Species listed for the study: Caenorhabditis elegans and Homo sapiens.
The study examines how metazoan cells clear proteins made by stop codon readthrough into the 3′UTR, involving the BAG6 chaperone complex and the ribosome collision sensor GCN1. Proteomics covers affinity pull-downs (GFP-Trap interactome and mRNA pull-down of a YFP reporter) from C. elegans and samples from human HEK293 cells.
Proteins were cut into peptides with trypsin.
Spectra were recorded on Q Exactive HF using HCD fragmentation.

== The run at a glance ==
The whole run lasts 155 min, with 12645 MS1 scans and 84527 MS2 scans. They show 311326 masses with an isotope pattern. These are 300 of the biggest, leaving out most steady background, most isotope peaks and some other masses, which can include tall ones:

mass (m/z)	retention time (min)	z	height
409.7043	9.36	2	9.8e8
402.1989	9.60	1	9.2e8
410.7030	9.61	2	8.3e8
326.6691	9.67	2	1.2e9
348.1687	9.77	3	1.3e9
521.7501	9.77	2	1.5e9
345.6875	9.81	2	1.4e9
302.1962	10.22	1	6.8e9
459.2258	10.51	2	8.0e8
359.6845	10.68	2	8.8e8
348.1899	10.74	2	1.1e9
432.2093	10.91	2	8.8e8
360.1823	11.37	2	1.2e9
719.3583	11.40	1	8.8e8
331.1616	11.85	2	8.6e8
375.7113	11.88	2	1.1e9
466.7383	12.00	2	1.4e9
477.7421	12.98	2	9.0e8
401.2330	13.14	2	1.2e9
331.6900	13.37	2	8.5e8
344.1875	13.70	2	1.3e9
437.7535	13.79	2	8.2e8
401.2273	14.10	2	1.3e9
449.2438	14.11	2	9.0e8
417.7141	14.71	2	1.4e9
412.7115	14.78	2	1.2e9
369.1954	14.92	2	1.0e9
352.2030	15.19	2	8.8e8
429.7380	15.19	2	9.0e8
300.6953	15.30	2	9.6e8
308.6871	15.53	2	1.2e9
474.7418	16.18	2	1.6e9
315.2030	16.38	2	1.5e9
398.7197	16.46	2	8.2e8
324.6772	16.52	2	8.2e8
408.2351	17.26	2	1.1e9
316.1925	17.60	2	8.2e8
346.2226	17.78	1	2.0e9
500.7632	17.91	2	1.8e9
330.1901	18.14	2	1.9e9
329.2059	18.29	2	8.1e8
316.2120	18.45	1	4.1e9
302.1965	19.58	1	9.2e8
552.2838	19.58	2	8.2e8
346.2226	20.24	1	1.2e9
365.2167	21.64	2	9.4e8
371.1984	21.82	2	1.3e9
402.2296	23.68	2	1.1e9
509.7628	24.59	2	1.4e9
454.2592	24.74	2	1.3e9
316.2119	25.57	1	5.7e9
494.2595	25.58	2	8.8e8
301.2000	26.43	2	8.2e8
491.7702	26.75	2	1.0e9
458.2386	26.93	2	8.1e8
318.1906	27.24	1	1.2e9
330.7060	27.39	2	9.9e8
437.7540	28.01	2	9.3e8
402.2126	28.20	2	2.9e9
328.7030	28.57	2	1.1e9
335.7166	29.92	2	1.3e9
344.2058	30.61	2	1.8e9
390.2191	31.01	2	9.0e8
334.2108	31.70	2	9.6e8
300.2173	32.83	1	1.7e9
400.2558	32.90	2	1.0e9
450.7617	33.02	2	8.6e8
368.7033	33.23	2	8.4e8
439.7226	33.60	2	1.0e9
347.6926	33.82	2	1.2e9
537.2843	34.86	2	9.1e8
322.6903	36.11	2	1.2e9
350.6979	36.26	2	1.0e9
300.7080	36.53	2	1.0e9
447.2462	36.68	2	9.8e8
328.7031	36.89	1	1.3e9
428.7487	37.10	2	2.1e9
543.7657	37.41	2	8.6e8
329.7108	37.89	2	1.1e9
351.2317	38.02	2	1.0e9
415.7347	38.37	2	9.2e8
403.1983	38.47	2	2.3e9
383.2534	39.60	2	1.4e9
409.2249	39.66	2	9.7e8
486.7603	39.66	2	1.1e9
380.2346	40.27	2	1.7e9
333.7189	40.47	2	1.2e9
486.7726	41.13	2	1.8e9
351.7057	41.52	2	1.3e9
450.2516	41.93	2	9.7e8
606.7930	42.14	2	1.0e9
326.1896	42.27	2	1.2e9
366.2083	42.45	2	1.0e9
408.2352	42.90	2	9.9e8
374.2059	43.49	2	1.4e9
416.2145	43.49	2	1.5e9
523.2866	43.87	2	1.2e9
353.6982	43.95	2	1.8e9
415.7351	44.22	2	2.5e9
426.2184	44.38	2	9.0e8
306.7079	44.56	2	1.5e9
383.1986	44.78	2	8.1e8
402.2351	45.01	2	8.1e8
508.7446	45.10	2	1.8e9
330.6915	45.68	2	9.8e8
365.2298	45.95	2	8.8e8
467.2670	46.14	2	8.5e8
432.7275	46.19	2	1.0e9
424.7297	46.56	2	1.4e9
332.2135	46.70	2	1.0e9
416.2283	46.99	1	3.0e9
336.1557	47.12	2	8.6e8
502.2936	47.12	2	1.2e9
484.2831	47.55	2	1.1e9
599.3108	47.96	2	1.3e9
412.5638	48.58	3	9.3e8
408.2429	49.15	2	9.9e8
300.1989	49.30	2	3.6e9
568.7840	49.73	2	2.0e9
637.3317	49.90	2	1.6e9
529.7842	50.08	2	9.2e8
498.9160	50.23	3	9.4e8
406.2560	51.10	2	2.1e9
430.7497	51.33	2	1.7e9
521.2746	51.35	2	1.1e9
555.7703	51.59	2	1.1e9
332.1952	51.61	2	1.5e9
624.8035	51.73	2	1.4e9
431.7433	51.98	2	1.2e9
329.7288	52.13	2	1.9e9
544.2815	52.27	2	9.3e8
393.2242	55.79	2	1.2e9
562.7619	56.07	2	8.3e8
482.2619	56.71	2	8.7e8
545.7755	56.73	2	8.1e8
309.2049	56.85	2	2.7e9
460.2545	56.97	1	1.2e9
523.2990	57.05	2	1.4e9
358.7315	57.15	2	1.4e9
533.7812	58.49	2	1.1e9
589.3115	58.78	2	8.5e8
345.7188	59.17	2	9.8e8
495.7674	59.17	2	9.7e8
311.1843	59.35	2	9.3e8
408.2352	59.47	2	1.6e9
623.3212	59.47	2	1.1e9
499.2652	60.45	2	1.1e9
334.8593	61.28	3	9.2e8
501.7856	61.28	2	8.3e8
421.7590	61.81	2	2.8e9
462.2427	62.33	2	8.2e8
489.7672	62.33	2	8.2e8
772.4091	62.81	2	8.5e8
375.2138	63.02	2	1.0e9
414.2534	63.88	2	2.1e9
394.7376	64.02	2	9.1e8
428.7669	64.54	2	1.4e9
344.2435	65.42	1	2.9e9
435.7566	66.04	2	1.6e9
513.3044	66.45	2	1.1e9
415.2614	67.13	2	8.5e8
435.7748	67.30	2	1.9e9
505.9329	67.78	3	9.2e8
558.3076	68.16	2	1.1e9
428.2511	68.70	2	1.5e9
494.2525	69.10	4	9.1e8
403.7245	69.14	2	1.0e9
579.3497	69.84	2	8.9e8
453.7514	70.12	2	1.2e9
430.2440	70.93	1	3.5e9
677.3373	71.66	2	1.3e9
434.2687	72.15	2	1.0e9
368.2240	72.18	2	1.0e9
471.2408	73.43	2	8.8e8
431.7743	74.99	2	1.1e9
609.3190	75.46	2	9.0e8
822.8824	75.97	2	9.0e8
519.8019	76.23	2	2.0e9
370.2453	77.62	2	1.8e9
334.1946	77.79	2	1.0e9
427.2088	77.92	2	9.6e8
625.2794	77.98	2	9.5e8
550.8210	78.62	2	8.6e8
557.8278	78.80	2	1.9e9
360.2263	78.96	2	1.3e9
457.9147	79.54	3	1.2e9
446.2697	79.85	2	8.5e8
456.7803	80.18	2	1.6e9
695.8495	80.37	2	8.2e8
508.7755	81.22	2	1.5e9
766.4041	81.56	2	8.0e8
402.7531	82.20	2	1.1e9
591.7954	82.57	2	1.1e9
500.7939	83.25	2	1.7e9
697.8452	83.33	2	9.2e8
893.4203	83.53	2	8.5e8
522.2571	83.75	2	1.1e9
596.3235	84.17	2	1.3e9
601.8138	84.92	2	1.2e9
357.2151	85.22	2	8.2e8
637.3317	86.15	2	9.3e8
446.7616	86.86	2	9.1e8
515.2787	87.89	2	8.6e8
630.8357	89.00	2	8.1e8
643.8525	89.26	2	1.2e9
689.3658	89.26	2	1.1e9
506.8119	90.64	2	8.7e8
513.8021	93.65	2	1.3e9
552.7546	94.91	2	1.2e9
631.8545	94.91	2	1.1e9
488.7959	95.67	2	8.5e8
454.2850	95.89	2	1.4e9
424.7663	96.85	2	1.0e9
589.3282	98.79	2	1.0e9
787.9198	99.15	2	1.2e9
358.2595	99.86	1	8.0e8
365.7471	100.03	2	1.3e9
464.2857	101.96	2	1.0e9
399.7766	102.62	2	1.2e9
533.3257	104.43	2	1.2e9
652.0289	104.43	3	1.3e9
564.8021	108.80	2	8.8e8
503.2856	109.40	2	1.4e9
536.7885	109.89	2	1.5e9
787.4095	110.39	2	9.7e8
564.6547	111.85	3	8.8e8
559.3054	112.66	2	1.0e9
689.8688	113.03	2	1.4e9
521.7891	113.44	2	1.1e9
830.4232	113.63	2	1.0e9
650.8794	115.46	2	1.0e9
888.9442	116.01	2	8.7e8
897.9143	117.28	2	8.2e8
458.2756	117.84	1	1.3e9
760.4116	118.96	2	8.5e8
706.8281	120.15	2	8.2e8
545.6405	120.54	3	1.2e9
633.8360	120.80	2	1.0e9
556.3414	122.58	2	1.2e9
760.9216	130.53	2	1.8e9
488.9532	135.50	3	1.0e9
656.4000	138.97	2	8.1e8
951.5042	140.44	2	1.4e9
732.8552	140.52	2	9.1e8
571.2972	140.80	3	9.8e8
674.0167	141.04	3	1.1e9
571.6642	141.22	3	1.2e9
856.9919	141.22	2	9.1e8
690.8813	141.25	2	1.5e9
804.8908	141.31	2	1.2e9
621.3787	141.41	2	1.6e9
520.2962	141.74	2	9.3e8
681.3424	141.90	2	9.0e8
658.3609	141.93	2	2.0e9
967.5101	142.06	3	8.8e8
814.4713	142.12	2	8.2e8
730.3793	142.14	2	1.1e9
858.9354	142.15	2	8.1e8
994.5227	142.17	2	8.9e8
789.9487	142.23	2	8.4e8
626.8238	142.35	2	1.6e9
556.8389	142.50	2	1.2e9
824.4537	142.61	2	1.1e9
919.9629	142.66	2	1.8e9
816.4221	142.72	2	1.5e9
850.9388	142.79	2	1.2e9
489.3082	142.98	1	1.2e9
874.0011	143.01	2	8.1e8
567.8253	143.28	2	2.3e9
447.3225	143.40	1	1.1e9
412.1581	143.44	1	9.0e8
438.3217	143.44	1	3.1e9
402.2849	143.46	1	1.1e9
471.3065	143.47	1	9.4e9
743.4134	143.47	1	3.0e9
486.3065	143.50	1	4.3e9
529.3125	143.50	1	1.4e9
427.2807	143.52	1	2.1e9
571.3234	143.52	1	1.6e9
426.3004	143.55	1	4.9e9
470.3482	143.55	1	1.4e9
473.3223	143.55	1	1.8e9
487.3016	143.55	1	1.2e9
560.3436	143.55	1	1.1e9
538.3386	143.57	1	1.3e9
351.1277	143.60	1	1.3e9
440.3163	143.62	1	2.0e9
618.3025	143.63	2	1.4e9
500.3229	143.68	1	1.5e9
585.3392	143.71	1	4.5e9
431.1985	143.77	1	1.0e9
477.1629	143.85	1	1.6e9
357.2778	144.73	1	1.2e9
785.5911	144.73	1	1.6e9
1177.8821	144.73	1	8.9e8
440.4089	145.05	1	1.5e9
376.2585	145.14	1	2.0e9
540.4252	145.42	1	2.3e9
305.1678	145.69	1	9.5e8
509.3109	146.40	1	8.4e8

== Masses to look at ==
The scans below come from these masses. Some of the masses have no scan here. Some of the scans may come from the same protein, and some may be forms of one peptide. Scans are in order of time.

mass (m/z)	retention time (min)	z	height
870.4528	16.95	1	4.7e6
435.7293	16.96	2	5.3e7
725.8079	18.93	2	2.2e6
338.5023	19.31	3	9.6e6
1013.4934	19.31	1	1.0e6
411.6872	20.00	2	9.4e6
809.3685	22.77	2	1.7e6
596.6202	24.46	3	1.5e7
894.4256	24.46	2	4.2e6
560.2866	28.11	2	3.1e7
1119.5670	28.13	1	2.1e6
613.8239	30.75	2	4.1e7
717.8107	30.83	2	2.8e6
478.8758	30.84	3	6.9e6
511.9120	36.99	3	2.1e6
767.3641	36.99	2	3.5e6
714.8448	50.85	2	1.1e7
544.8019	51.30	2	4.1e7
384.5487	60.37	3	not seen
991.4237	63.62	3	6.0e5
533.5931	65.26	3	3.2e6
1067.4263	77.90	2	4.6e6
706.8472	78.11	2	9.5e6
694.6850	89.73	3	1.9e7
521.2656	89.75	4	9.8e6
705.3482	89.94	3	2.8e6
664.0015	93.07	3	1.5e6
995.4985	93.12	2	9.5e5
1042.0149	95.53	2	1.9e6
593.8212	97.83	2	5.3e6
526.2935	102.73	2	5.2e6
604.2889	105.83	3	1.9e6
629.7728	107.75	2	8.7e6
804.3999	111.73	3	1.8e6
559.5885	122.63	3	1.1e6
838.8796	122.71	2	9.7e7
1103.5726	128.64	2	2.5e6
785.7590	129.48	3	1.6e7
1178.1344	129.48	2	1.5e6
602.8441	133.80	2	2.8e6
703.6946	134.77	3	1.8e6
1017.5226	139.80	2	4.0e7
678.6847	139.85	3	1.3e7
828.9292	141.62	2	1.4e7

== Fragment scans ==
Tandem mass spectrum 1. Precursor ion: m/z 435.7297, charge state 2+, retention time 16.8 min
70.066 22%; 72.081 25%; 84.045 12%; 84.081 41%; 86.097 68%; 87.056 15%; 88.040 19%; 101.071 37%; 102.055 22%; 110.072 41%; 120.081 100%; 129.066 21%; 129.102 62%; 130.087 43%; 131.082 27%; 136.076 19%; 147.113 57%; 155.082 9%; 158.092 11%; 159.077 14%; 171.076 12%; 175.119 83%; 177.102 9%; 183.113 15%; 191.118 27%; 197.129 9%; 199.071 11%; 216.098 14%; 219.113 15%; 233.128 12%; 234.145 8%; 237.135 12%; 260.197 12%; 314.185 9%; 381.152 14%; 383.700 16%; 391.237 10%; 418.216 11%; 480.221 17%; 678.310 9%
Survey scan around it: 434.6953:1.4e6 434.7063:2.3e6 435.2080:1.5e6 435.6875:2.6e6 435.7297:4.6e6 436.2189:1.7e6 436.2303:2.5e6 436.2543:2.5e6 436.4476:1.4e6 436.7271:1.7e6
Best candidate: NEHVMIK [very strong]
Source protein: Eukaryotic translation initiation factor 5A-2 (iff-2, Q20751)
Ion assignments: y1 (147.11), y2 (260.20), y3 (391.24), y5++ (314.19), b3 (381.15), b4 (480.22), y1-H2O (129.10), y1-NH3 (130.09), a1 (87.06), a2 (216.10), immonium V (72.08), immonium E-H2O (84.05), immonium K-NH3 (84.08), immonium L/I (86.10), immonium E (102.06), immonium H (110.07)

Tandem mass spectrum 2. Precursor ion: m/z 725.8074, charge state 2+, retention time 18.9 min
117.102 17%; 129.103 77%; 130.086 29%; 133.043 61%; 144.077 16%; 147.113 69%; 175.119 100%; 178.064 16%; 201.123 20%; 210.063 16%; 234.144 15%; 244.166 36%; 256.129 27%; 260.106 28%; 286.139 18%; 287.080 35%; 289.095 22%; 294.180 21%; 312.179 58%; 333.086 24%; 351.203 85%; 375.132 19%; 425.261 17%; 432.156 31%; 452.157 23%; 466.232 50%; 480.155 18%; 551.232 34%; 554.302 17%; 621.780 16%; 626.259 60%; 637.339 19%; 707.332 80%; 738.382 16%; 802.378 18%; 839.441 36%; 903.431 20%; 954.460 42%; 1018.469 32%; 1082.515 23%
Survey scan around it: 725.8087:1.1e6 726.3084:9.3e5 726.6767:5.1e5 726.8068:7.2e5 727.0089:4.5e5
Best candidate: GSC[+57.0215]QDTTM[+15.9949]EIHR [very strong]
Source protein: Rhodanese domain-containing protein (dhs-30, Q65ZI3)
Ion assignments: y1 (175.12), y2 (312.18), y3 (425.26), y4 (554.30), y6 (802.38), y7 (903.43), y8 (1018.47), y5-CH4SO (637.34), y7-CH4SO (839.44), y8-CH4SO (954.46), y9-CH4SO (1082.52), b3-H2O (287.08), immonium C(cam) (133.04)

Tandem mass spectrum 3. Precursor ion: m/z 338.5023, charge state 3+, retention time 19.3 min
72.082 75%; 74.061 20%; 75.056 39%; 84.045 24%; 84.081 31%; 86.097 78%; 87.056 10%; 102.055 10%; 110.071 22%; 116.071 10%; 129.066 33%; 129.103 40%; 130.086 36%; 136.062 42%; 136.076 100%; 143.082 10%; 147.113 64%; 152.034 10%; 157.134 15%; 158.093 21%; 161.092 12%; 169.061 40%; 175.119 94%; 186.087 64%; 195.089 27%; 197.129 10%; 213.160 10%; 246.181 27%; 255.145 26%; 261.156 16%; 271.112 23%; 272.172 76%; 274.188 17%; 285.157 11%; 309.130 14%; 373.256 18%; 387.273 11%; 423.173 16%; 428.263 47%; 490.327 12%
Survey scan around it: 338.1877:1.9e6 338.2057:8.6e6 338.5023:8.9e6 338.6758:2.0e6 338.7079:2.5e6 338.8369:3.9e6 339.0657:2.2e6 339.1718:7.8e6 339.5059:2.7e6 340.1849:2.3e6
Best candidate: GHNNYGVPR [very strong]
Source protein: Protein LSM14 homolog car-1 (car-1, Q9XW17)
Ion assignments: y1 (175.12), y2 (272.17), y4 (428.26), b2 (195.09), b3 (309.13), b4 (423.17), y1-NH3 (158.09), y2-NH3 (255.15), internal VP (197.13), immonium V (72.08), immonium N (87.06), immonium H (110.07), immonium Y (136.08)

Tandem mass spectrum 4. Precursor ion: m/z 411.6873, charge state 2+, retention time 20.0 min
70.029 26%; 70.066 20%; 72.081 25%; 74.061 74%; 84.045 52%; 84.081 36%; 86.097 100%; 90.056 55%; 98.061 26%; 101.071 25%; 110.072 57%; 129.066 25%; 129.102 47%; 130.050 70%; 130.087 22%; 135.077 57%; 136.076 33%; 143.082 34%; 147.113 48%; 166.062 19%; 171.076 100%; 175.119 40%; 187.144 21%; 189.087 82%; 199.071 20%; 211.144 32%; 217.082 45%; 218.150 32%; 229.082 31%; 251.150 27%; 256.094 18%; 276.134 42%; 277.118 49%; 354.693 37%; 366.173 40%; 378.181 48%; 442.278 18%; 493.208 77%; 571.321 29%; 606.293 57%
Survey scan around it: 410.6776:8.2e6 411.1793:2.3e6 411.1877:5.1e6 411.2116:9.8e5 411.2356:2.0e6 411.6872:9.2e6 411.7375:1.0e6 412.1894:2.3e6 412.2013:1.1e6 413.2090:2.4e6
Best candidate: no peptide assigned

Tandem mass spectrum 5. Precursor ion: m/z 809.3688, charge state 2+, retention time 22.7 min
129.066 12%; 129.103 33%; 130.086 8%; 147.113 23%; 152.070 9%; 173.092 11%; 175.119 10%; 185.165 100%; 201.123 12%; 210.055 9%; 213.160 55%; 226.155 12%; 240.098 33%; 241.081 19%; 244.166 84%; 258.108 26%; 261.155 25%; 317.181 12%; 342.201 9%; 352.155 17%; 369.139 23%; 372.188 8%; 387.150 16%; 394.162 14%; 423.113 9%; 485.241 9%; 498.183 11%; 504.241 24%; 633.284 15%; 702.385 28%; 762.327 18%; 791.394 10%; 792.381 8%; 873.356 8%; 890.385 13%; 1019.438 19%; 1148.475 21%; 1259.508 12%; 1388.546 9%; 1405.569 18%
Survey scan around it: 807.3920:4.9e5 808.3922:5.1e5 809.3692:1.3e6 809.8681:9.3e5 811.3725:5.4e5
Best candidate: IVEQEEQEENENK [very strong]
Source protein: Protein ORF59 (CELE_R02D5.10, C9IY33)
Ion assignments: y1 (147.11), y2 (261.16), y4 (504.24), y5 (633.28), y6 (762.33), y7 (890.39), y9 (1148.48), y11 (1405.57), b2 (213.16), b3 (342.20), y1-H2O (129.10), y1-NH3 (130.09), y3-H2O (372.19), y7-NH3 (873.36), y10-NH3 (1259.51), y11-NH3 (1388.55), a2 (185.17), internal EQ-H2O (240.10), internal EQ (258.11), internal EQE-H2O (369.14), internal EQE (387.15)

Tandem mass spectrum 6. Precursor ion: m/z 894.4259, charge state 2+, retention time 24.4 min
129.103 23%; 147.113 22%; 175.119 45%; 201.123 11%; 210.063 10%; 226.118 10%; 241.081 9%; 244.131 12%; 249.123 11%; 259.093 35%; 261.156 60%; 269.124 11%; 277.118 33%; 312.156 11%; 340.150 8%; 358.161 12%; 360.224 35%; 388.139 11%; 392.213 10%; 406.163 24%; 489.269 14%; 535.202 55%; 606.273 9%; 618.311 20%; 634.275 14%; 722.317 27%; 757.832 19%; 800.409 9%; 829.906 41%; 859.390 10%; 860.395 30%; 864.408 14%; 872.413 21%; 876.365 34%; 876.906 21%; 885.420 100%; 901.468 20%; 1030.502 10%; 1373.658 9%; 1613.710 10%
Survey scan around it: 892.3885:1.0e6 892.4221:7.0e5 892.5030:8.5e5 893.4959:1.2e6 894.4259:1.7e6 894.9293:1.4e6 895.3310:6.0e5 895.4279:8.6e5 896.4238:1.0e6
Best candidate: ERETNQETFGHNAVR [very strong]
Source protein: Protein LSM14 homolog car-1 (car-1, Q9XW17)
Ion assignments: y1 (175.12), y7 (800.41), y8 (901.47), y9 (1030.50), y12 (1373.66), y14++ (829.91), b12++ (722.32), b13++ (757.83), b14 (1613.71), b2-NH3 (269.12), precursor-H2O++ (885.42)

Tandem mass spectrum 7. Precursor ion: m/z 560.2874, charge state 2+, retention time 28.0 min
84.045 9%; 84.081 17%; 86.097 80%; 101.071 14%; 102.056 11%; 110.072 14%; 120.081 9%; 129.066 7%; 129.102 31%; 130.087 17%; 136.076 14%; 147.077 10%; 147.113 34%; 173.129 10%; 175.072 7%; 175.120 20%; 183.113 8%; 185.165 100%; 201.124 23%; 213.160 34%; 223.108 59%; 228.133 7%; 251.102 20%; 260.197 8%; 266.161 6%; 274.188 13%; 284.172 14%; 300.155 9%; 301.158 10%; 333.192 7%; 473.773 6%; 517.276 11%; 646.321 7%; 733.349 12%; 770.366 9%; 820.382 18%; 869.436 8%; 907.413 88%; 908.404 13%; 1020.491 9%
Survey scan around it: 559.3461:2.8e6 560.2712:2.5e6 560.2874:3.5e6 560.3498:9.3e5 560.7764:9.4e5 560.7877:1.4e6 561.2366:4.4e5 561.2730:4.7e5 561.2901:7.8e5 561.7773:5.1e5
Best candidate: VLSSSENEVR [very strong]
Source protein: DUF7087 domain-containing protein (CELE_Y38C1AA.7, Q9N431)
Ion assignments: y1 (175.12), y2 (274.19), y4 (517.28), y5 (646.32), y6 (733.35), y7 (820.38), y8 (907.41), y9 (1020.49), b2 (213.16), a2 (185.17), internal SS-CO (147.08), internal LS-CO (173.13), internal SS (175.07), internal LS-H2O (183.11), internal LS (201.12), immonium E-H2O (84.05), immonium L/I (86.10), immonium E (102.06)

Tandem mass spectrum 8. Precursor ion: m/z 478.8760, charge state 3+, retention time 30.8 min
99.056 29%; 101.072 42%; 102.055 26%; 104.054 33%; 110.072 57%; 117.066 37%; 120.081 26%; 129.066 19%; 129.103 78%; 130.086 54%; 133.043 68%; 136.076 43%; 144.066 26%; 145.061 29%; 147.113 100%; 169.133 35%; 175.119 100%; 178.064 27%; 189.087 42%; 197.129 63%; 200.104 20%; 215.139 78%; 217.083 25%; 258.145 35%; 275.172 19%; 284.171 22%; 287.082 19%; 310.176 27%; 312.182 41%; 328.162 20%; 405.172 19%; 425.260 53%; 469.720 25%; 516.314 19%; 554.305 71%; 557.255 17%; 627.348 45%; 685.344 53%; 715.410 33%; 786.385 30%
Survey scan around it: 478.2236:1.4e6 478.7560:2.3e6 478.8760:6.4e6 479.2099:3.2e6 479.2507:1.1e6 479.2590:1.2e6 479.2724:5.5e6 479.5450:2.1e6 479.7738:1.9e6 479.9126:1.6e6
Relative to scan 2, this peptide measures about 15.99 Da lighter. Shared peaks include scan 2's y1, y2, y3 and y4. Moved by the same mass: that scan's y6 to 786.39.
Best candidate: GSC[+57.0215]QDTTMEIHR [very strong]
Source protein: Rhodanese domain-containing protein (dhs-30, Q65ZI3)
Ion assignments: y1 (175.12), y2 (312.18), y3 (425.26), y4 (554.31), y5 (685.34), y6 (786.39), b2 (145.06), y9-NH3++ (557.26), b3-H2O (287.08), a2 (117.07), immonium Q (101.07), immonium E (102.06), immonium M (104.05), immonium H (110.07), immonium C(cam) (133.04)

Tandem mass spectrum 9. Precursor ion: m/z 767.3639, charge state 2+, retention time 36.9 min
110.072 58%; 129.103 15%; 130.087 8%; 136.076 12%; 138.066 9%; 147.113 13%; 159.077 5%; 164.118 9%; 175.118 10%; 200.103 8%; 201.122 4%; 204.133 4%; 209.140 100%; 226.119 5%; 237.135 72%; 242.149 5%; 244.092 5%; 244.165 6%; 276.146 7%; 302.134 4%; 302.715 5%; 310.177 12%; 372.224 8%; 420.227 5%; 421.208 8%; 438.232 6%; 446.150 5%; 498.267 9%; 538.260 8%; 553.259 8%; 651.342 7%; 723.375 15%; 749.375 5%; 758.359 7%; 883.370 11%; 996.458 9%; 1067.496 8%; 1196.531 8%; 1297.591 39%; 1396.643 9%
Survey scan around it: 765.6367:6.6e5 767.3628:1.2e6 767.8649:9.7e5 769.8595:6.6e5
Best candidate: HVTEAISNEDQYK [very strong]
Source protein: PH domain-containing protein (obr-3, Q8MPR9)
Ion assignments: y1 (147.11), y2 (310.18), y3 (438.23), y4 (553.26), y7 (883.37), y8 (996.46), y9 (1067.50), y10 (1196.53), y11 (1297.59), y12 (1396.64), b2 (237.14), b5 (538.26), b6 (651.34), y1-H2O (129.10), y1-NH3 (130.09), y3-NH3 (421.21), a2 (209.14), precursor-H2O++ (758.36), internal VT (201.12), internal NE (244.09), internal TEA (302.13), internal SNED (446.15), immonium H (110.07), immonium Y (136.08)

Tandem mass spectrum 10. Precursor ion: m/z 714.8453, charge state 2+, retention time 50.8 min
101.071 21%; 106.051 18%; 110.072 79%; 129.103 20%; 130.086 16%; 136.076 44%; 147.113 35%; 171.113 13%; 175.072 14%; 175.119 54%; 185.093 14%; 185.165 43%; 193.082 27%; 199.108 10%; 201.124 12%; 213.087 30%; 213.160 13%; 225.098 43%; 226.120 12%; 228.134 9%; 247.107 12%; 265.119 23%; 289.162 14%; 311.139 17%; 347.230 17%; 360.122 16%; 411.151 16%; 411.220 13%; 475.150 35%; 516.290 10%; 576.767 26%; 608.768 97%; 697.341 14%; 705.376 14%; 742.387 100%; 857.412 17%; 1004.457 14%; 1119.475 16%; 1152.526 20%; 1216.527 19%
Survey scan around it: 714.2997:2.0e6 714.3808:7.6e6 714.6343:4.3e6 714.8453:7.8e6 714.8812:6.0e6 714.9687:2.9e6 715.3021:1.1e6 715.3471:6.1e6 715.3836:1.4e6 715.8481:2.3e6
Best candidate: IVPDM[+15.9949]DPEQVNR [very strong]
Source protein: Peptidase M20 dimerisation domain-containing protein (pes-9, O18000)
Ion assignments: y1 (175.12), y2 (289.16), y4 (516.29), y6 (742.39), y7 (857.41), y8 (1004.46), y9 (1119.48), y10 (1216.53), y10++ (608.77), b2 (213.16), y10-CH4SO (1152.53), y10-CH4SO++ (576.77), a2 (185.17), internal PDM[+15.9949] (360.12), internal PDM[+15.9949]D (475.15), immonium Q (101.07)

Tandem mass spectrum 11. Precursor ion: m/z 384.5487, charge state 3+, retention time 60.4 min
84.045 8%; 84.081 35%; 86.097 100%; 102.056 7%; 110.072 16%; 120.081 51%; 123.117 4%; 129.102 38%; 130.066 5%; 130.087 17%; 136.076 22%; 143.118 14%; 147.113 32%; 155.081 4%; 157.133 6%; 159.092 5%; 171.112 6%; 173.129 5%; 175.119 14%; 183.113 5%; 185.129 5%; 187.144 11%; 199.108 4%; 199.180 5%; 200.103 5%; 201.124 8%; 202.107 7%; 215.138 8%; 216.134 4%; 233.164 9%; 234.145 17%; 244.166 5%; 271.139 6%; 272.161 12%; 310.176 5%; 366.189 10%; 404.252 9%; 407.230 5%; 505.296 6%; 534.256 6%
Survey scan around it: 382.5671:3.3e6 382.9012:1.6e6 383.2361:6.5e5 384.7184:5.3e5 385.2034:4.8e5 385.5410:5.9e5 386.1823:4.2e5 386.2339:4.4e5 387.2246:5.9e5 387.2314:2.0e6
Best candidate: KFEEITGLSK [very strong]
Source protein: PX domain-containing protein (snx-6, D9PTP5)
Ion assignments: y1 (147.11), y2 (234.15), y4 (404.25), y5 (505.30), b4 (534.26), y1-H2O (129.10), y1-NH3 (130.09), y2-H2O (216.13), internal GL-CO (143.12), internal GL (171.11), internal LS-CO (173.13), internal LS-H2O (183.11), internal IT-CO (187.14), internal LS (201.12), internal IT (215.14), internal ITG (272.16), immonium E-H2O (84.05), immonium K-NH3 (84.08), immonium L/I (86.10), immonium E (102.06), immonium F (120.08)

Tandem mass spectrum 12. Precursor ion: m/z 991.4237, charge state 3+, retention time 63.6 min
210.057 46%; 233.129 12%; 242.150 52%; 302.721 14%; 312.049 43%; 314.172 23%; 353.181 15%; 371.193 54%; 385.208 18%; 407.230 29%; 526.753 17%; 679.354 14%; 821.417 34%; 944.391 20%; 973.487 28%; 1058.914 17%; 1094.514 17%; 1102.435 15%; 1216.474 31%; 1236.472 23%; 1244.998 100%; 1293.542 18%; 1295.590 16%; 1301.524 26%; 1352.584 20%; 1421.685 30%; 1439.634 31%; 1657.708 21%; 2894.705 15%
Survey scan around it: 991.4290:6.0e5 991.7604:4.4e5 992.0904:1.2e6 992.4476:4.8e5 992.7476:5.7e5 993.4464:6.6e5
Best candidate: AVAELGGGNSNDDDSMSGSNSADEREPYK [very strong]
Source protein: Ubiquitin carboxyl-terminal hydrolase (usp-4, V6CJY2)
Ion assignments: y3 (407.23), y6 (821.42), y9 (1094.51), y11 (1295.59), y12 (1352.58), y13 (1439.63), y15 (1657.71), y17++ (944.39), y19++ (1058.91), y20++ (1102.44), y23++ (1216.47), y24++ (1245.00), y25++ (1301.52), b3 (242.15), b4 (371.19), y24-NH3++ (1236.47), b4-H2O (353.18), internal AEL (314.17)

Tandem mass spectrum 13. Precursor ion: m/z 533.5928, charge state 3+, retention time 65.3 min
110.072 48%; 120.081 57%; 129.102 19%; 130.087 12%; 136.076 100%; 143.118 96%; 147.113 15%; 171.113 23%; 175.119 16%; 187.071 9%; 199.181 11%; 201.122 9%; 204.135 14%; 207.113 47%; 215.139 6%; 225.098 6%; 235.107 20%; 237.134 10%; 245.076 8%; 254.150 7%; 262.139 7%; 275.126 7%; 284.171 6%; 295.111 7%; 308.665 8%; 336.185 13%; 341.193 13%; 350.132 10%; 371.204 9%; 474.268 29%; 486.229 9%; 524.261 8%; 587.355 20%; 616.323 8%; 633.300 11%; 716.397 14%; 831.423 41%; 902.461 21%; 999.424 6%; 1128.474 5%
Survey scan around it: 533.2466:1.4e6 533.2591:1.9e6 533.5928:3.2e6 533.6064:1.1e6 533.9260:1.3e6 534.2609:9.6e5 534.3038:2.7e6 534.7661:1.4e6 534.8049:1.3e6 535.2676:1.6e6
Best candidate: LLHHDMAFFDSHK at M+1 [very strong]
Source protein: Mitochondrial potassium channel ATP-binding subunit (haf-6, Q9BL17)
Ion assignments: y1 (147.11), y2 (284.17), y3 (371.20), y4 (486.23), y5 (633.30), b5 (616.32), b5++ (308.67), y1-H2O (129.10), y1-NH3 (130.09), y4-NH3++ (235.11), a2 (199.18), internal FDS (350.13), immonium H (110.07), immonium F (120.08)

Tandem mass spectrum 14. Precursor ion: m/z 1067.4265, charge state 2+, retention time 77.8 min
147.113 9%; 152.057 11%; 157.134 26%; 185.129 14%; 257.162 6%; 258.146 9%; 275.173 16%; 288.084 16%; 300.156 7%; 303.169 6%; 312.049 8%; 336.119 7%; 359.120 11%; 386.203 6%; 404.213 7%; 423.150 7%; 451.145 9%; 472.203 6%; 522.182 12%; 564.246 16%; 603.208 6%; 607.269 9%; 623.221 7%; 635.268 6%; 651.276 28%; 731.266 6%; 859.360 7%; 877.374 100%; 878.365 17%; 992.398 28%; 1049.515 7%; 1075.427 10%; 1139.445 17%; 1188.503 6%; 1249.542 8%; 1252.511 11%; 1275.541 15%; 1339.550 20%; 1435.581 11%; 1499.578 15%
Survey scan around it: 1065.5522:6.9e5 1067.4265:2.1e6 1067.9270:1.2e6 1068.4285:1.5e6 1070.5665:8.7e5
Best candidate: AIDDGYC[+57.0215]SLM[+15.9949]DPESC[+57.0215]EQK [very strong]
Source protein: Eukaryotic translation initiation factor 5A-2 (iff-2, Q20751)
Ion assignments: y1 (147.11), y2 (275.17), y3 (404.21), y4 (564.25), y5 (651.28), y7 (877.37), y8 (992.40), y9 (1139.45), y10 (1252.51), y11 (1339.55), y12 (1499.58), b2 (185.13), b3 (300.16), b5 (472.20), b6 (635.27), y2-H2O (257.16), y2-NH3 (258.15), y3-H2O (386.20), y7-H2O (859.36), y12-CH4SO (1435.58), a2 (157.13), a6 (607.27), internal DDG (288.08), internal DGY (336.12), internal DDGY (451.15), internal PESC[+57.0215]E (603.21), internal PESC[+57.0215]EQ (731.27)

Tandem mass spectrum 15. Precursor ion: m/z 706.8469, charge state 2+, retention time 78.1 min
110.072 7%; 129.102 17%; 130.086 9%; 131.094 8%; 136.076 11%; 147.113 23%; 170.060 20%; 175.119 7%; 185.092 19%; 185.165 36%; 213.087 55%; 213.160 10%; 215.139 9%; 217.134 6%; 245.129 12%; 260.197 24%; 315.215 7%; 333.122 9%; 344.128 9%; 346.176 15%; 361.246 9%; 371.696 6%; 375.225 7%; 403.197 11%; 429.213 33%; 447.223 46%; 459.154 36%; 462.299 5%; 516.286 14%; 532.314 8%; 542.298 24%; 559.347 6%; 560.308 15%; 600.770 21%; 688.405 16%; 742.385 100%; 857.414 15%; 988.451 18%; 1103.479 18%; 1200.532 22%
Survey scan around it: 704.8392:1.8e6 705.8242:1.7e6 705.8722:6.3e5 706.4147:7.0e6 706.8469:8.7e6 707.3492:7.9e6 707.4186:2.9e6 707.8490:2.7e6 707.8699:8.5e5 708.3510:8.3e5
Relative to scan 10, this peptide measures about 16.00 Da lighter. Recurring here: scan 10's b2, y1, y4, y6 and y7. Shifted by that mass, divided by the ion's charge: that scan's y8 to 988.45, y9 to 1103.48, y10 to 1200.53, y10++ to 600.77.
Best candidate: IVPDMDPEQVNR [very strong]
Source protein: Peptidase M20 dimerisation domain-containing protein (pes-9, O18000)
Ion assignments: y1 (175.12), y4 (516.29), y6 (742.39), y6++ (371.70), y7 (857.41), y7++ (429.21), y8 (988.45), y9 (1103.48), y10 (1200.53), y10++ (600.77), b2 (213.16), a2 (185.17), internal PD-CO (185.09), internal PD (213.09), internal PDM (344.13), internal PDMD (459.15)

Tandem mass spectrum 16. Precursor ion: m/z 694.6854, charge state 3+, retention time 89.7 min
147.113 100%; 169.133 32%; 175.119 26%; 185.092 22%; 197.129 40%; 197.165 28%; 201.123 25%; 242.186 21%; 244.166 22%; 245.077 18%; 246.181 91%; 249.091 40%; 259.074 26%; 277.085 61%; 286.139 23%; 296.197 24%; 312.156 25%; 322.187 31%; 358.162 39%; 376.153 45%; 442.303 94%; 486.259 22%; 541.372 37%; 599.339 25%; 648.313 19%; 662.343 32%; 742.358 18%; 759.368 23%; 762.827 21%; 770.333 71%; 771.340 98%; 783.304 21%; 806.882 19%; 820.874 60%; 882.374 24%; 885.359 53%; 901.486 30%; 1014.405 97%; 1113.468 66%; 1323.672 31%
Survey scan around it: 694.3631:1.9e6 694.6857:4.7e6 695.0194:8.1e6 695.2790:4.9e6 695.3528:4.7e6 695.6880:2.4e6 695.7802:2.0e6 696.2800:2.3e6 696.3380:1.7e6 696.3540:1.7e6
Best candidate: KLEDIC[+57.0215]PSTHNMDVPVVK [very strong]
Source protein: Eukaryotic translation initiation factor 5A-2 (iff-2, Q20751) (or a close relative)
Ion assignments: y1 (147.11), y2 (246.18), y4 (442.30), y5 (541.37), y8 (901.49), y12 (1323.67), y12++ (662.34), y13++ (742.36), b2 (242.19), b4 (486.26), b5 (599.34), b6 (759.37), b11++ (648.31), b13++ (771.34), b14++ (820.87), b13-NH3++ (762.83), internal VP-CO (169.13), internal PS (185.09), internal VP (197.13), internal ED (245.08), internal PST (286.14), internal VPV (296.20), internal DVP (312.16), internal LED (358.16)

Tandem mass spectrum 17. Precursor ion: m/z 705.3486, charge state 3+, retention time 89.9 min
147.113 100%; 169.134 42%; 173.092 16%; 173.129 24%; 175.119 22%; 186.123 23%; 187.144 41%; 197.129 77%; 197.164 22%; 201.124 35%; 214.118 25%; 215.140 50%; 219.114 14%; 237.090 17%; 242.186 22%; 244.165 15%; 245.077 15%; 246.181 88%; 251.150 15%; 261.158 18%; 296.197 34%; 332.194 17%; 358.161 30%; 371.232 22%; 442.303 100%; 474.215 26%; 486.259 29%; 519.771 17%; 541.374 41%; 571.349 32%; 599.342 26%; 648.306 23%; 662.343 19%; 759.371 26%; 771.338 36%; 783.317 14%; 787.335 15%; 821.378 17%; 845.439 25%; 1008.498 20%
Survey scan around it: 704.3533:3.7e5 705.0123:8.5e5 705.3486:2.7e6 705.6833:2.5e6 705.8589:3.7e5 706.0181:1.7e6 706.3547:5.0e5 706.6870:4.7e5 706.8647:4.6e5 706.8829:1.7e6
Best candidate: KLEDIC[+57.0215]P[+15.9949]STHNM[+15.9949]DVPVVK [very weak]; alternatively KLEDIC[+57.0215]PSTH[+15.9949]NM[+15.9949]DVPVVK [very weak]
Source protein: Eukaryotic translation initiation factor 5A-2 (iff-2, Q20751) (or a close relative), if the peptide is right
Ion assignments (first sequence): y1 (147.11), y2 (246.18), y3++ (173.13), y4 (442.30), y5 (541.37), b2 (242.19), b3 (371.23), b4 (486.26), b5 (599.34), b6 (759.37), b13++ (787.34), a5 (571.35), internal VPV (296.20), internal LED (358.16)

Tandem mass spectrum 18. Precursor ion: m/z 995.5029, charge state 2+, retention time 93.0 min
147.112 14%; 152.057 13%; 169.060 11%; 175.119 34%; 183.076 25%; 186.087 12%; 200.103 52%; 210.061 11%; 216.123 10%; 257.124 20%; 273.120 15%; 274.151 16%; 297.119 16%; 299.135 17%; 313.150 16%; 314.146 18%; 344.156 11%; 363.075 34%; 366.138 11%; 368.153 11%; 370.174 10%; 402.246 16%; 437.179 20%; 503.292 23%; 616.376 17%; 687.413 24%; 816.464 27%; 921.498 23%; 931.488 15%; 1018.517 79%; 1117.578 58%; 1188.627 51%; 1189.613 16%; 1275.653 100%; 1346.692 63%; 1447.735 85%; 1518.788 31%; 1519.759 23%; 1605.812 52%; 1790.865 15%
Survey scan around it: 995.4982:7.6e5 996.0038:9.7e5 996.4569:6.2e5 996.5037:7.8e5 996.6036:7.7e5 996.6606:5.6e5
Best candidate: AQGQSATASAVSDEALTNIR [strong]
Source protein: Mitochondrial potassium channel ATP-binding subunit (haf-6, Q9BL17)
Ion assignments: y1 (175.12), y3 (402.25), y4 (503.29), y5 (616.38), y6 (687.41), y7 (816.46), y8 (931.49), y9 (1018.52), y10 (1117.58), y11 (1188.63), y12 (1275.65), y13 (1346.69), y14 (1447.74), y15 (1518.79), y16 (1605.81), y18 (1790.87), b2 (200.10), b3 (257.12), b2-NH3 (183.08), b4-NH3 (368.15), internal QG (186.09), internal GQS (273.12), internal QGQ (314.15), internal GQSA (344.16)

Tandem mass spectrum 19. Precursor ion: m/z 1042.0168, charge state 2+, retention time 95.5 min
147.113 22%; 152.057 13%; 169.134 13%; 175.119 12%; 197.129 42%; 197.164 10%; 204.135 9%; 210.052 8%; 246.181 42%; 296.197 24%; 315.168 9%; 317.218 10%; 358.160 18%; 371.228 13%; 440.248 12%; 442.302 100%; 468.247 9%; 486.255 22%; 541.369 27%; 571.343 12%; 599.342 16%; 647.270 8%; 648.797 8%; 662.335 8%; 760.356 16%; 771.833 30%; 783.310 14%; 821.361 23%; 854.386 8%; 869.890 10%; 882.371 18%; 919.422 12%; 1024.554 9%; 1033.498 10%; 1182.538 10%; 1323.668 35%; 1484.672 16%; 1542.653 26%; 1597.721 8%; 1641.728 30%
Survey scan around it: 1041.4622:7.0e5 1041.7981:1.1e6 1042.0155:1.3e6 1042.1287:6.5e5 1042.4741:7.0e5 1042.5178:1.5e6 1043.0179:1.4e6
Best candidate: unassigned

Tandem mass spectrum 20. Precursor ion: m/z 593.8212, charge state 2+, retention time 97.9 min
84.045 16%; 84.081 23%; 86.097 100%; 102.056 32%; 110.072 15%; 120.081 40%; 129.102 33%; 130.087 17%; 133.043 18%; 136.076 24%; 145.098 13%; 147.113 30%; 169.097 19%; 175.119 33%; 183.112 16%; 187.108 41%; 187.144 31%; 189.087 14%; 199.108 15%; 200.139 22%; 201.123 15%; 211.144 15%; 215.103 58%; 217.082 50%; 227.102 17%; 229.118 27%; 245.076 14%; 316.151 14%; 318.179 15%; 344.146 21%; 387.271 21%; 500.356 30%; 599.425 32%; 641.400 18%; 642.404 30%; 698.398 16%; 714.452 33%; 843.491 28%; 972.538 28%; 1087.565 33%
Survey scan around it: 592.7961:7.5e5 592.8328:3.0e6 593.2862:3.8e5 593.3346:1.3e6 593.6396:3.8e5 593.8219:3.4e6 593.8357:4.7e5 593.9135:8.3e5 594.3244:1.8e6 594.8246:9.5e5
Best candidate: VDEEDVIVLR [very strong]
Source protein: Uncharacterized protein F13C5.5 (F13C5.5, O76565)
Ion assignments: y1 (175.12), y3 (387.27), y4 (500.36), y5 (599.43), y6 (714.45), y7 (843.49), y8 (972.54), y9 (1087.57), b2 (215.10), b3 (344.15), a2 (187.11), a3 (316.15), internal DE-CO (217.08), internal DE (245.08), immonium E-H2O (84.05), immonium L/I (86.10), immonium E (102.06)

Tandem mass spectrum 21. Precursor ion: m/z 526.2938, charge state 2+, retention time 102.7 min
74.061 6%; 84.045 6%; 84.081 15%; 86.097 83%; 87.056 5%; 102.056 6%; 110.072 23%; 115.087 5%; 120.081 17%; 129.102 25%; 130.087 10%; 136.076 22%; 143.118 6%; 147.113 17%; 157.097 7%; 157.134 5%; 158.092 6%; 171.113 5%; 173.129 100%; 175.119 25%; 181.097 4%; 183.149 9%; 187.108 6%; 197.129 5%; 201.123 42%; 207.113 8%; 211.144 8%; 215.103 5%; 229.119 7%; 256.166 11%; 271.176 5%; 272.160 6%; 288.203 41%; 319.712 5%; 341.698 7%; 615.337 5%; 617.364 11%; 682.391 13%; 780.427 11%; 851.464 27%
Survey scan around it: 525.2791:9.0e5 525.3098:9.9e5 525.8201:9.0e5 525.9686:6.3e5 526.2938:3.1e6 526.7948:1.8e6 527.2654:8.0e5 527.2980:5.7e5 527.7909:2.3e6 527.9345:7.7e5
Best candidate: SIAYTLDLR [very strong]
Source protein: Aggrecan core protein (CELE_T23E7.2, H2KZS2)
Ion assignments: y1 (175.12), y2 (288.20), y5 (617.36), y6 (780.43), y7 (851.46), b2 (201.12), b3 (272.16), y1-NH3 (158.09), y2-NH3 (271.18), a2 (173.13), internal LD (229.12), immonium T (74.06), immonium L/I (86.10), immonium Y (136.08)

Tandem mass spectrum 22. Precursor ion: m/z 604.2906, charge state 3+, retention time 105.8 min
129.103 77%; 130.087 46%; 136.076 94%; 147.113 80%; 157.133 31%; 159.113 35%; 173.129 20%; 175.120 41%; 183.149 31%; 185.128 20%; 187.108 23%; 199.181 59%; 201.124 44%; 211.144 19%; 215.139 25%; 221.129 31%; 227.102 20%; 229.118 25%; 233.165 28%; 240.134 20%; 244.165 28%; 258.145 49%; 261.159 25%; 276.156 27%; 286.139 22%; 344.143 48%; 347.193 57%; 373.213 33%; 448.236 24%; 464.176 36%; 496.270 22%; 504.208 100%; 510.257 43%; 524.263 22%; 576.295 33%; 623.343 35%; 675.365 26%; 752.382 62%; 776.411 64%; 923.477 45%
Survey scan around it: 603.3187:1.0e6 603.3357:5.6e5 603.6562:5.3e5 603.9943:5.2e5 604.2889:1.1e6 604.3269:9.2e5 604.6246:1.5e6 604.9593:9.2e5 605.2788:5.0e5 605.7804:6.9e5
Best candidate: not identified

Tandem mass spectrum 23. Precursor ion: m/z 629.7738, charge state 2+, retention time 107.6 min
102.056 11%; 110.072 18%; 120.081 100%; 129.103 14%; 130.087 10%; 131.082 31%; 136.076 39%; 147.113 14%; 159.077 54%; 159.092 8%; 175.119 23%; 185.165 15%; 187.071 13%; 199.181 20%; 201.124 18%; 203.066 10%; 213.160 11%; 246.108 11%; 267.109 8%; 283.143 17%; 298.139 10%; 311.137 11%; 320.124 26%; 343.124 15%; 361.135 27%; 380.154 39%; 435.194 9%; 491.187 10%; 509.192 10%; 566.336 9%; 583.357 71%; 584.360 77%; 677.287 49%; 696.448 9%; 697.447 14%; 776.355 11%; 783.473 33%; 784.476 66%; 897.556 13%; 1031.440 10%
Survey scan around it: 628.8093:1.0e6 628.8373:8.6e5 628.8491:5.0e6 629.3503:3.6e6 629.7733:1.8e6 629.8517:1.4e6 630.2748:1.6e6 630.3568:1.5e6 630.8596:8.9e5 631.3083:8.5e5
Best candidate: no confident match

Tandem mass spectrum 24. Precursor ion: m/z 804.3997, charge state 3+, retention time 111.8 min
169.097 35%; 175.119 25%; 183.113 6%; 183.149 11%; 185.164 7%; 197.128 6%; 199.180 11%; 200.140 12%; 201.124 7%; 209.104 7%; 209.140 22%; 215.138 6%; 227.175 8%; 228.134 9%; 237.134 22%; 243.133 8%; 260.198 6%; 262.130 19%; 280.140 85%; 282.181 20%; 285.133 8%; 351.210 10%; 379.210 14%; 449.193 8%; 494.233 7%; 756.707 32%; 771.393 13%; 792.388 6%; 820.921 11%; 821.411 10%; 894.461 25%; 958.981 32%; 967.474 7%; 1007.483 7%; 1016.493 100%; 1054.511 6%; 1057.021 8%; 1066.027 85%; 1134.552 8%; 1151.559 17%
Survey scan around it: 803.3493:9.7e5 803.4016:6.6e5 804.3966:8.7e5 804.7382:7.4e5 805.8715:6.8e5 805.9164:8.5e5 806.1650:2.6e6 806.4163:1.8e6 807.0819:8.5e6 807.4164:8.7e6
Best candidate: AAHVDEFVSRFPSGYSTVVGER at M+1 [very strong]
Source protein: Mitochondrial potassium channel ATP-binding subunit (haf-6, Q9BL17)
Ion assignments: y1 (175.12), y9 (967.47), y10 (1054.51), y11 (1151.56), y14++ (771.39), y15++ (820.92), y16++ (894.46), y17++ (958.98), y18++ (1016.49), y19++ (1066.03), y20++ (1134.55), y20+++ (756.71), b3 (280.14), b4 (379.21), b5 (494.23), y18-H2O++ (1007.48), y19-H2O++ (1057.02), b3-H2O (262.13), internal TV-H2O (183.11), internal TV (201.12), internal AH (209.10), internal HV-CO (209.14), internal HV (237.13)

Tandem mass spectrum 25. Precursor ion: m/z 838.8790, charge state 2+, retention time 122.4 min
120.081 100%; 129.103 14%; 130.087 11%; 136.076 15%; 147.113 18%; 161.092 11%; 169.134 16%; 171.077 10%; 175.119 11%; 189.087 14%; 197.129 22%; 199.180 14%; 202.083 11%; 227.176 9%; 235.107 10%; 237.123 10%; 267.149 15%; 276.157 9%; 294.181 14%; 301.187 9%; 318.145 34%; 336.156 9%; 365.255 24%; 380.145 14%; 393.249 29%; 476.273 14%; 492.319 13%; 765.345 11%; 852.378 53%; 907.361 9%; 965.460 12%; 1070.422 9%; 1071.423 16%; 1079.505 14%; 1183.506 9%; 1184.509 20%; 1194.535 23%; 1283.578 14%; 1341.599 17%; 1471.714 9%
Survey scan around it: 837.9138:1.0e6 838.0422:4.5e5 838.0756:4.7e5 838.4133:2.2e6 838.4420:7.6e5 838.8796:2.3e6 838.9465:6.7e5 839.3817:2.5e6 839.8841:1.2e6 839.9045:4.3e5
Best candidate: TSFFDNISC[+57.0215]ESLEK [very strong]
Source protein: Protein LSM14 homolog car-1 (car-1, Q9XW17)
Ion assignments: y1 (147.11), y2 (276.16), y4 (476.27), y6 (765.35), y7 (852.38), y8 (965.46), y9 (1079.51), y10 (1194.54), y11 (1341.60), b2 (189.09), b3 (336.16), y1-H2O (129.10), y1-NH3 (130.09), b2-H2O (171.08), b3-H2O (318.15), a2 (161.09), internal SF (235.11), immonium F (120.08)

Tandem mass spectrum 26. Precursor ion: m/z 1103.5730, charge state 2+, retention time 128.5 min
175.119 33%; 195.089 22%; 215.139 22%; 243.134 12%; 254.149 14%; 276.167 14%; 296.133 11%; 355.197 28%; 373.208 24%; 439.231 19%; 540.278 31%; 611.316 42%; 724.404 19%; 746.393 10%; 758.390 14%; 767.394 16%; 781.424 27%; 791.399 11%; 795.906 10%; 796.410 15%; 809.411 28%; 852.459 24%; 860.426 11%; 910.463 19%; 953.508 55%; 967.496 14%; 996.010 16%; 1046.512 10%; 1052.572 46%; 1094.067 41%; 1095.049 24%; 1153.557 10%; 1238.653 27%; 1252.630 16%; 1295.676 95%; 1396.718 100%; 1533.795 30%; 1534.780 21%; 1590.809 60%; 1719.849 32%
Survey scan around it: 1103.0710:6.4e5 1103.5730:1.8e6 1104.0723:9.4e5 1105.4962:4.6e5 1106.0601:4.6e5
Best candidate: none found

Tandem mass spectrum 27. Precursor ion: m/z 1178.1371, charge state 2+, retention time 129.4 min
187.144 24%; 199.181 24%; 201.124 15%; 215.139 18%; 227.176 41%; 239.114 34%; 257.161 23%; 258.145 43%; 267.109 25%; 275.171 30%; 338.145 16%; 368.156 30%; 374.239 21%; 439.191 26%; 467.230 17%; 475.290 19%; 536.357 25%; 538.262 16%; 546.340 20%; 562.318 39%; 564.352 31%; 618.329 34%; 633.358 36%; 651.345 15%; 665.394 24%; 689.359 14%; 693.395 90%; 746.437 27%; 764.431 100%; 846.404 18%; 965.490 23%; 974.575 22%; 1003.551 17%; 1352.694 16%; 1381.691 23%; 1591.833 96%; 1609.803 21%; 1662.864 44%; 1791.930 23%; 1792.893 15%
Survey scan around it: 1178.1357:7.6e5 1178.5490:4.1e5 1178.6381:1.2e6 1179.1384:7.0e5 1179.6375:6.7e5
Best candidate: LIVTHEAPISSGFGAEIASTVQK [very strong]
Source protein: 2-oxoisovalerate dehydrogenase subunit beta, mitochondrial (bckd-1b, Q93619)
Ion assignments: y2 (275.17), y3 (374.24), y4 (475.29), y5 (562.32), y6 (633.36), y7 (746.44), y10 (1003.55), y14 (1381.69), y16 (1591.83), y17 (1662.86), y18 (1791.93), b2 (227.18), b5 (564.35), b6 (693.40), b7 (764.43), b9 (974.58), b16 (1609.80), y2-H2O (257.16), y2-NH3 (258.15), b5-H2O (546.34), a2 (199.18), a5 (536.36), a6 (665.39), internal VT (201.12), internal TH (239.11), internal HE (267.11), internal HEA (338.15), internal THE (368.16), internal THEA (439.19)

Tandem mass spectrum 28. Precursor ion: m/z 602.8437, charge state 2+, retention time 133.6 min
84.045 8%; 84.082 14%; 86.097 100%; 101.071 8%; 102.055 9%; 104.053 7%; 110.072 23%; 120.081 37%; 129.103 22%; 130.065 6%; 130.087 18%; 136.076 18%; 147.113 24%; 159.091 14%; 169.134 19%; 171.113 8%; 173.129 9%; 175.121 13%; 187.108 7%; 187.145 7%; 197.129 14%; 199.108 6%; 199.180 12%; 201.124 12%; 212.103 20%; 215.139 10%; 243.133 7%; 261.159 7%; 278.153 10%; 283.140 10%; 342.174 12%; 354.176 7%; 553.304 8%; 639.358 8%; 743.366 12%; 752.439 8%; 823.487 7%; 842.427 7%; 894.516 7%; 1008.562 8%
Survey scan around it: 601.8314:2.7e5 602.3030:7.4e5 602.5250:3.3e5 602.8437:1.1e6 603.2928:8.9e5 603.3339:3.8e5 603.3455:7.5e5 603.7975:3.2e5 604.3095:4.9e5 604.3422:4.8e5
Best candidate: VPNAAIFTIMK [very strong]
Source protein: Probable DNA-directed RNA polymerase II subunit RPB11 (rpb-11, Q9XVH6)
Ion assignments: y1 (147.11), y2 (278.15), y5 (639.36), y6 (752.44), y7 (823.49), y8 (894.52), y9 (1008.56), y10++ (553.30), b2 (197.13), y1-H2O (129.10), y1-NH3 (130.09), a2 (169.13), internal TI-CO (187.15), internal PN (212.10), internal TI (215.14), internal IF (261.16), internal PNA (283.14), internal PNAA (354.18), immonium K-NH3 (84.08), immonium L/I (86.10), immonium M (104.05), immonium F (120.08)

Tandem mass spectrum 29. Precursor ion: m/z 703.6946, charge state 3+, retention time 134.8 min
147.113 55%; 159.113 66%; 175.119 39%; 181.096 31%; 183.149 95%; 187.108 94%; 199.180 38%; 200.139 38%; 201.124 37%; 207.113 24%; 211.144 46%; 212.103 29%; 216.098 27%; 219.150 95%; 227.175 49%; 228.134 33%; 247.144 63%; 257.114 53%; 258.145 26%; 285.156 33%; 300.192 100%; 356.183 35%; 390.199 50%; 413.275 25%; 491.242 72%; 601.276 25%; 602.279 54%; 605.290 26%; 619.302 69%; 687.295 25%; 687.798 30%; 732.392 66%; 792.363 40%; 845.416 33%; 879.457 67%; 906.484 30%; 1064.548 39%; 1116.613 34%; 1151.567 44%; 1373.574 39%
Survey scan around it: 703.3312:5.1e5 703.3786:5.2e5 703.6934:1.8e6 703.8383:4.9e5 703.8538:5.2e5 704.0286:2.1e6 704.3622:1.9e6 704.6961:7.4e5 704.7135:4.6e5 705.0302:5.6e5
Best candidate: SVLLLPIGAADDMAHSQNEK [strong]
Source protein: Peptidase M20 dimerisation domain-containing protein (pes-9, O18000)
Ion assignments: y1 (147.11), y3 (390.20), y5 (605.29), y13 (1373.57), y13++ (687.30), y15++ (792.36), b2 (187.11), b3 (300.19), b4 (413.28), y2-H2O (258.15), a2 (159.11), y13++ 13C (687.80)

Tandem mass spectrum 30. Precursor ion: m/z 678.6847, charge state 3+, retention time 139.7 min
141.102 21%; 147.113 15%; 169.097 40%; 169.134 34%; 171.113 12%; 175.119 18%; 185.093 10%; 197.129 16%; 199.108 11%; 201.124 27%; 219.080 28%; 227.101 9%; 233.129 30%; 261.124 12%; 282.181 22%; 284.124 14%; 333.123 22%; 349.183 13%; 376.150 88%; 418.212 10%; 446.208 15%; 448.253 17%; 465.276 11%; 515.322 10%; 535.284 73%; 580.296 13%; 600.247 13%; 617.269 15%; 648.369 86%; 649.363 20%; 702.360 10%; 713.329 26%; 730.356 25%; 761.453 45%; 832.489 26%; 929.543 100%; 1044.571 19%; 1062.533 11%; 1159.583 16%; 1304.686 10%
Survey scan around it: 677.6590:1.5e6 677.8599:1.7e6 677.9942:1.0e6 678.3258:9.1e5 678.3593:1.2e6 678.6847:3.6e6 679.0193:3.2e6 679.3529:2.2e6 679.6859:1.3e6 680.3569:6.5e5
Best candidate: M[+15.9949]ANIGGGLPYDPAIISVSSR [very strong]
Source protein: Protein LSM14 homolog car-1 (car-1, Q9XW17)
Ion assignments: y1 (175.12), y3 (349.18), y4 (448.25), y5 (535.28), y6 (648.37), y7 (761.45), y8 (832.49), y9 (929.54), y9++ (465.28), y10 (1044.57), y12 (1304.69), b2 (219.08), b3 (333.12), b4 (446.21), b7 (617.27), b8 (730.36), b7-NH3 (600.25), b8-NH3 (713.33), a4 (418.21), a8 (702.36), internal PA-CO (141.10), internal PA (169.10), internal IG (171.11), internal IS (201.12), internal PY-CO (233.13), internal PY (261.12), internal PAI (282.18), internal DPA (284.12), internal PYD (376.15)

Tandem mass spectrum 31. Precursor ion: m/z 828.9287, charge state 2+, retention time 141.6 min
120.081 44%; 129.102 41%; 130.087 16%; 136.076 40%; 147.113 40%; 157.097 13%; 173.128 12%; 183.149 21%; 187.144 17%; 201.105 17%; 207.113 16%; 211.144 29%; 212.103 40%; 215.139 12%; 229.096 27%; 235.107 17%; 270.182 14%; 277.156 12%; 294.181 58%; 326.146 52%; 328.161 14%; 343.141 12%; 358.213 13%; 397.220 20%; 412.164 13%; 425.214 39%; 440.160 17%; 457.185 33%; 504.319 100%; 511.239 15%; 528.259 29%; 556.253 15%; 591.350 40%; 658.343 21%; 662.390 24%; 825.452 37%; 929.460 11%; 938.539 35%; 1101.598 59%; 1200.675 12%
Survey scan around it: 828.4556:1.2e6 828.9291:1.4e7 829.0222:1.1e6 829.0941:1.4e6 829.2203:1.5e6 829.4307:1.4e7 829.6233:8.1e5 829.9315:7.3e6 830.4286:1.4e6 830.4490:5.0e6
Best candidate: MPNNVYLYASPLFK [very strong]
Source protein: Letm1 RBD domain-containing protein (CELE_F30F8.9, Q8I4K3)
Ion assignments: y1 (147.11), y2 (294.18), y4 (504.32), y5 (591.35), y6 (662.39), y7 (825.45), y8 (938.54), y9 (1101.60), y10 (1200.68), b3 (343.14), b4 (457.19), b5 (556.25), y1-H2O (129.10), y1-NH3 (130.09), y2-NH3 (277.16), b4-NH3 (440.16), a2 (201.11), a5 (528.26), internal PL-CO (183.15), internal YA-CO (207.11), internal PL (211.14), internal PN (212.10), internal NN (229.10), internal YA (235.11), internal PNN (326.15), internal NNV (328.16), internal PLF (358.21), internal PNNV (425.21), immonium F (120.08), immonium Y (136.08)

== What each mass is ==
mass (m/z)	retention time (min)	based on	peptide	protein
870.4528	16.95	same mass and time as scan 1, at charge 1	NEHVMIK	iff-2
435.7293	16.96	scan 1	NEHVMIK	iff-2
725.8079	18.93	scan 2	GSC[+57.0215]QDTTM[+15.9949]EIHR	dhs-30
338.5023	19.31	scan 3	GHNNYGVPR	car-1
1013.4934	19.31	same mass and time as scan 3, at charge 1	GHNNYGVPR	car-1
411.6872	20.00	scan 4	unknown	-
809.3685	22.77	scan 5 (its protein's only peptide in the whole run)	IVEQEEQEENENK	Protein ORF59 (C9IY33) (rests on one peptide)
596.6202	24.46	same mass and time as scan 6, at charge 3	ERETNQETFGHNAVR	car-1
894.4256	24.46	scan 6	ERETNQETFGHNAVR	car-1
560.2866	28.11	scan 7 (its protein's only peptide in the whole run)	VLSSSENEVR	DUF7087 domain-containing protein (Q9N431) (rests on one peptide)
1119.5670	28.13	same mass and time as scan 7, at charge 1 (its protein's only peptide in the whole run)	VLSSSENEVR	DUF7087 domain-containing protein (Q9N431) (rests on one peptide)
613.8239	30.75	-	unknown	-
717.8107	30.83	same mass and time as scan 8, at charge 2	GSC[+57.0215]QDTTMEIHR	dhs-30
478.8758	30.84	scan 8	GSC[+57.0215]QDTTMEIHR	dhs-30
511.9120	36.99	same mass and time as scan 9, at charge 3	HVTEAISNEDQYK	obr-3
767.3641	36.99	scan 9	HVTEAISNEDQYK	obr-3
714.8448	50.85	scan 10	IVPDM[+15.9949]DPEQVNR	pes-9
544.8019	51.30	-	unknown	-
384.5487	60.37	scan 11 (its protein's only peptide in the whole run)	KFEEITGLSK	snx-6 (rests on one peptide)
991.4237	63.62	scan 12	AVAELGGGNSNDDDSMSGSNSADEREPYK	usp-4
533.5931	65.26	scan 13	LLHHDMAFFDSHK at M+1	haf-6
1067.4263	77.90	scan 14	AIDDGYC[+57.0215]SLM[+15.9949]DPESC[+57.0215]EQK	iff-2
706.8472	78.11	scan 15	IVPDMDPEQVNR	pes-9
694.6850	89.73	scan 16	KLEDIC[+57.0215]PSTHNMDVPVVK	iff-2 (or a close relative)
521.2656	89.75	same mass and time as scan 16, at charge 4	KLEDIC[+57.0215]PSTHNMDVPVVK	iff-2 (or a close relative)
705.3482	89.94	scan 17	KLEDIC[+57.0215]P[+15.9949]STHNM[+15.9949]DVPVVK (only a guess)	iff-2 (or a close relative), if the peptide is right
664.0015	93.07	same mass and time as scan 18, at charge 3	AQGQSATASAVSDEALTNIR	haf-6
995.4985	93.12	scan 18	AQGQSATASAVSDEALTNIR	haf-6
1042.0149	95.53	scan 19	unknown	-
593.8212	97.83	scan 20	VDEEDVIVLR	F13C5.5
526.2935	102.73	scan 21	SIAYTLDLR	Aggrecan core protein (H2KZS2)
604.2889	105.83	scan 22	unknown	-
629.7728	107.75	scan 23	unknown	-
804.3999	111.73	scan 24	AAHVDEFVSRFPSGYSTVVGER at M+1	haf-6
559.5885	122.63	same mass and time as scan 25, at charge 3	TSFFDNISC[+57.0215]ESLEK	car-1
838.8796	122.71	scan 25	TSFFDNISC[+57.0215]ESLEK	car-1
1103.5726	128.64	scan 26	unknown	-
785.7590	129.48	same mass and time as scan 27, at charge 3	LIVTHEAPISSGFGAEIASTVQK	bckd-1b
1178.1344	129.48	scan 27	LIVTHEAPISSGFGAEIASTVQK	bckd-1b
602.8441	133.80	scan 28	VPNAAIFTIMK	rpb-11
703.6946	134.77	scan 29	SVLLLPIGAADDMAHSQNEK	pes-9
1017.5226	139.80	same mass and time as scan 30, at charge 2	M[+15.9949]ANIGGGLPYDPAIISVSSR	car-1
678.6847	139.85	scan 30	M[+15.9949]ANIGGGLPYDPAIISVSSR	car-1
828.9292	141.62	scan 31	MPNNVYLYASPLFK	Letm1 RBD domain-containing protein (Q8I4K3)

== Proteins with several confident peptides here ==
- Scans 1, 14 and 16: 3 peptides of Eukaryotic translation initiation factor 5A-2 (iff-2, Q20751). These scans cover residues 32-38, 72-89 and 97-114 of its 161 residues. 1 of the peptides could also come from a close relative. Scan 17 may belong here too.
- Scans 3, 6, 25 and 30: 4 peptides of Protein LSM14 homolog car-1 (car-1, Q9XW17). These scans cover residues 83-102, 169-177, 233-246 and 259-273 of its 340 residues.
- Scans 10, 15 and 29: 2 peptides of Peptidase M20 dimerisation domain-containing protein (pes-9, O18000). These scans cover residues 344-355 and 431-450 of its 473 residues.
- Scans 13, 18 and 24: 3 peptides of Mitochondrial potassium channel ATP-binding subunit (haf-6, Q9BL17). These scans cover residues 188-200, 276-295 and 540-561 of its 668 residues.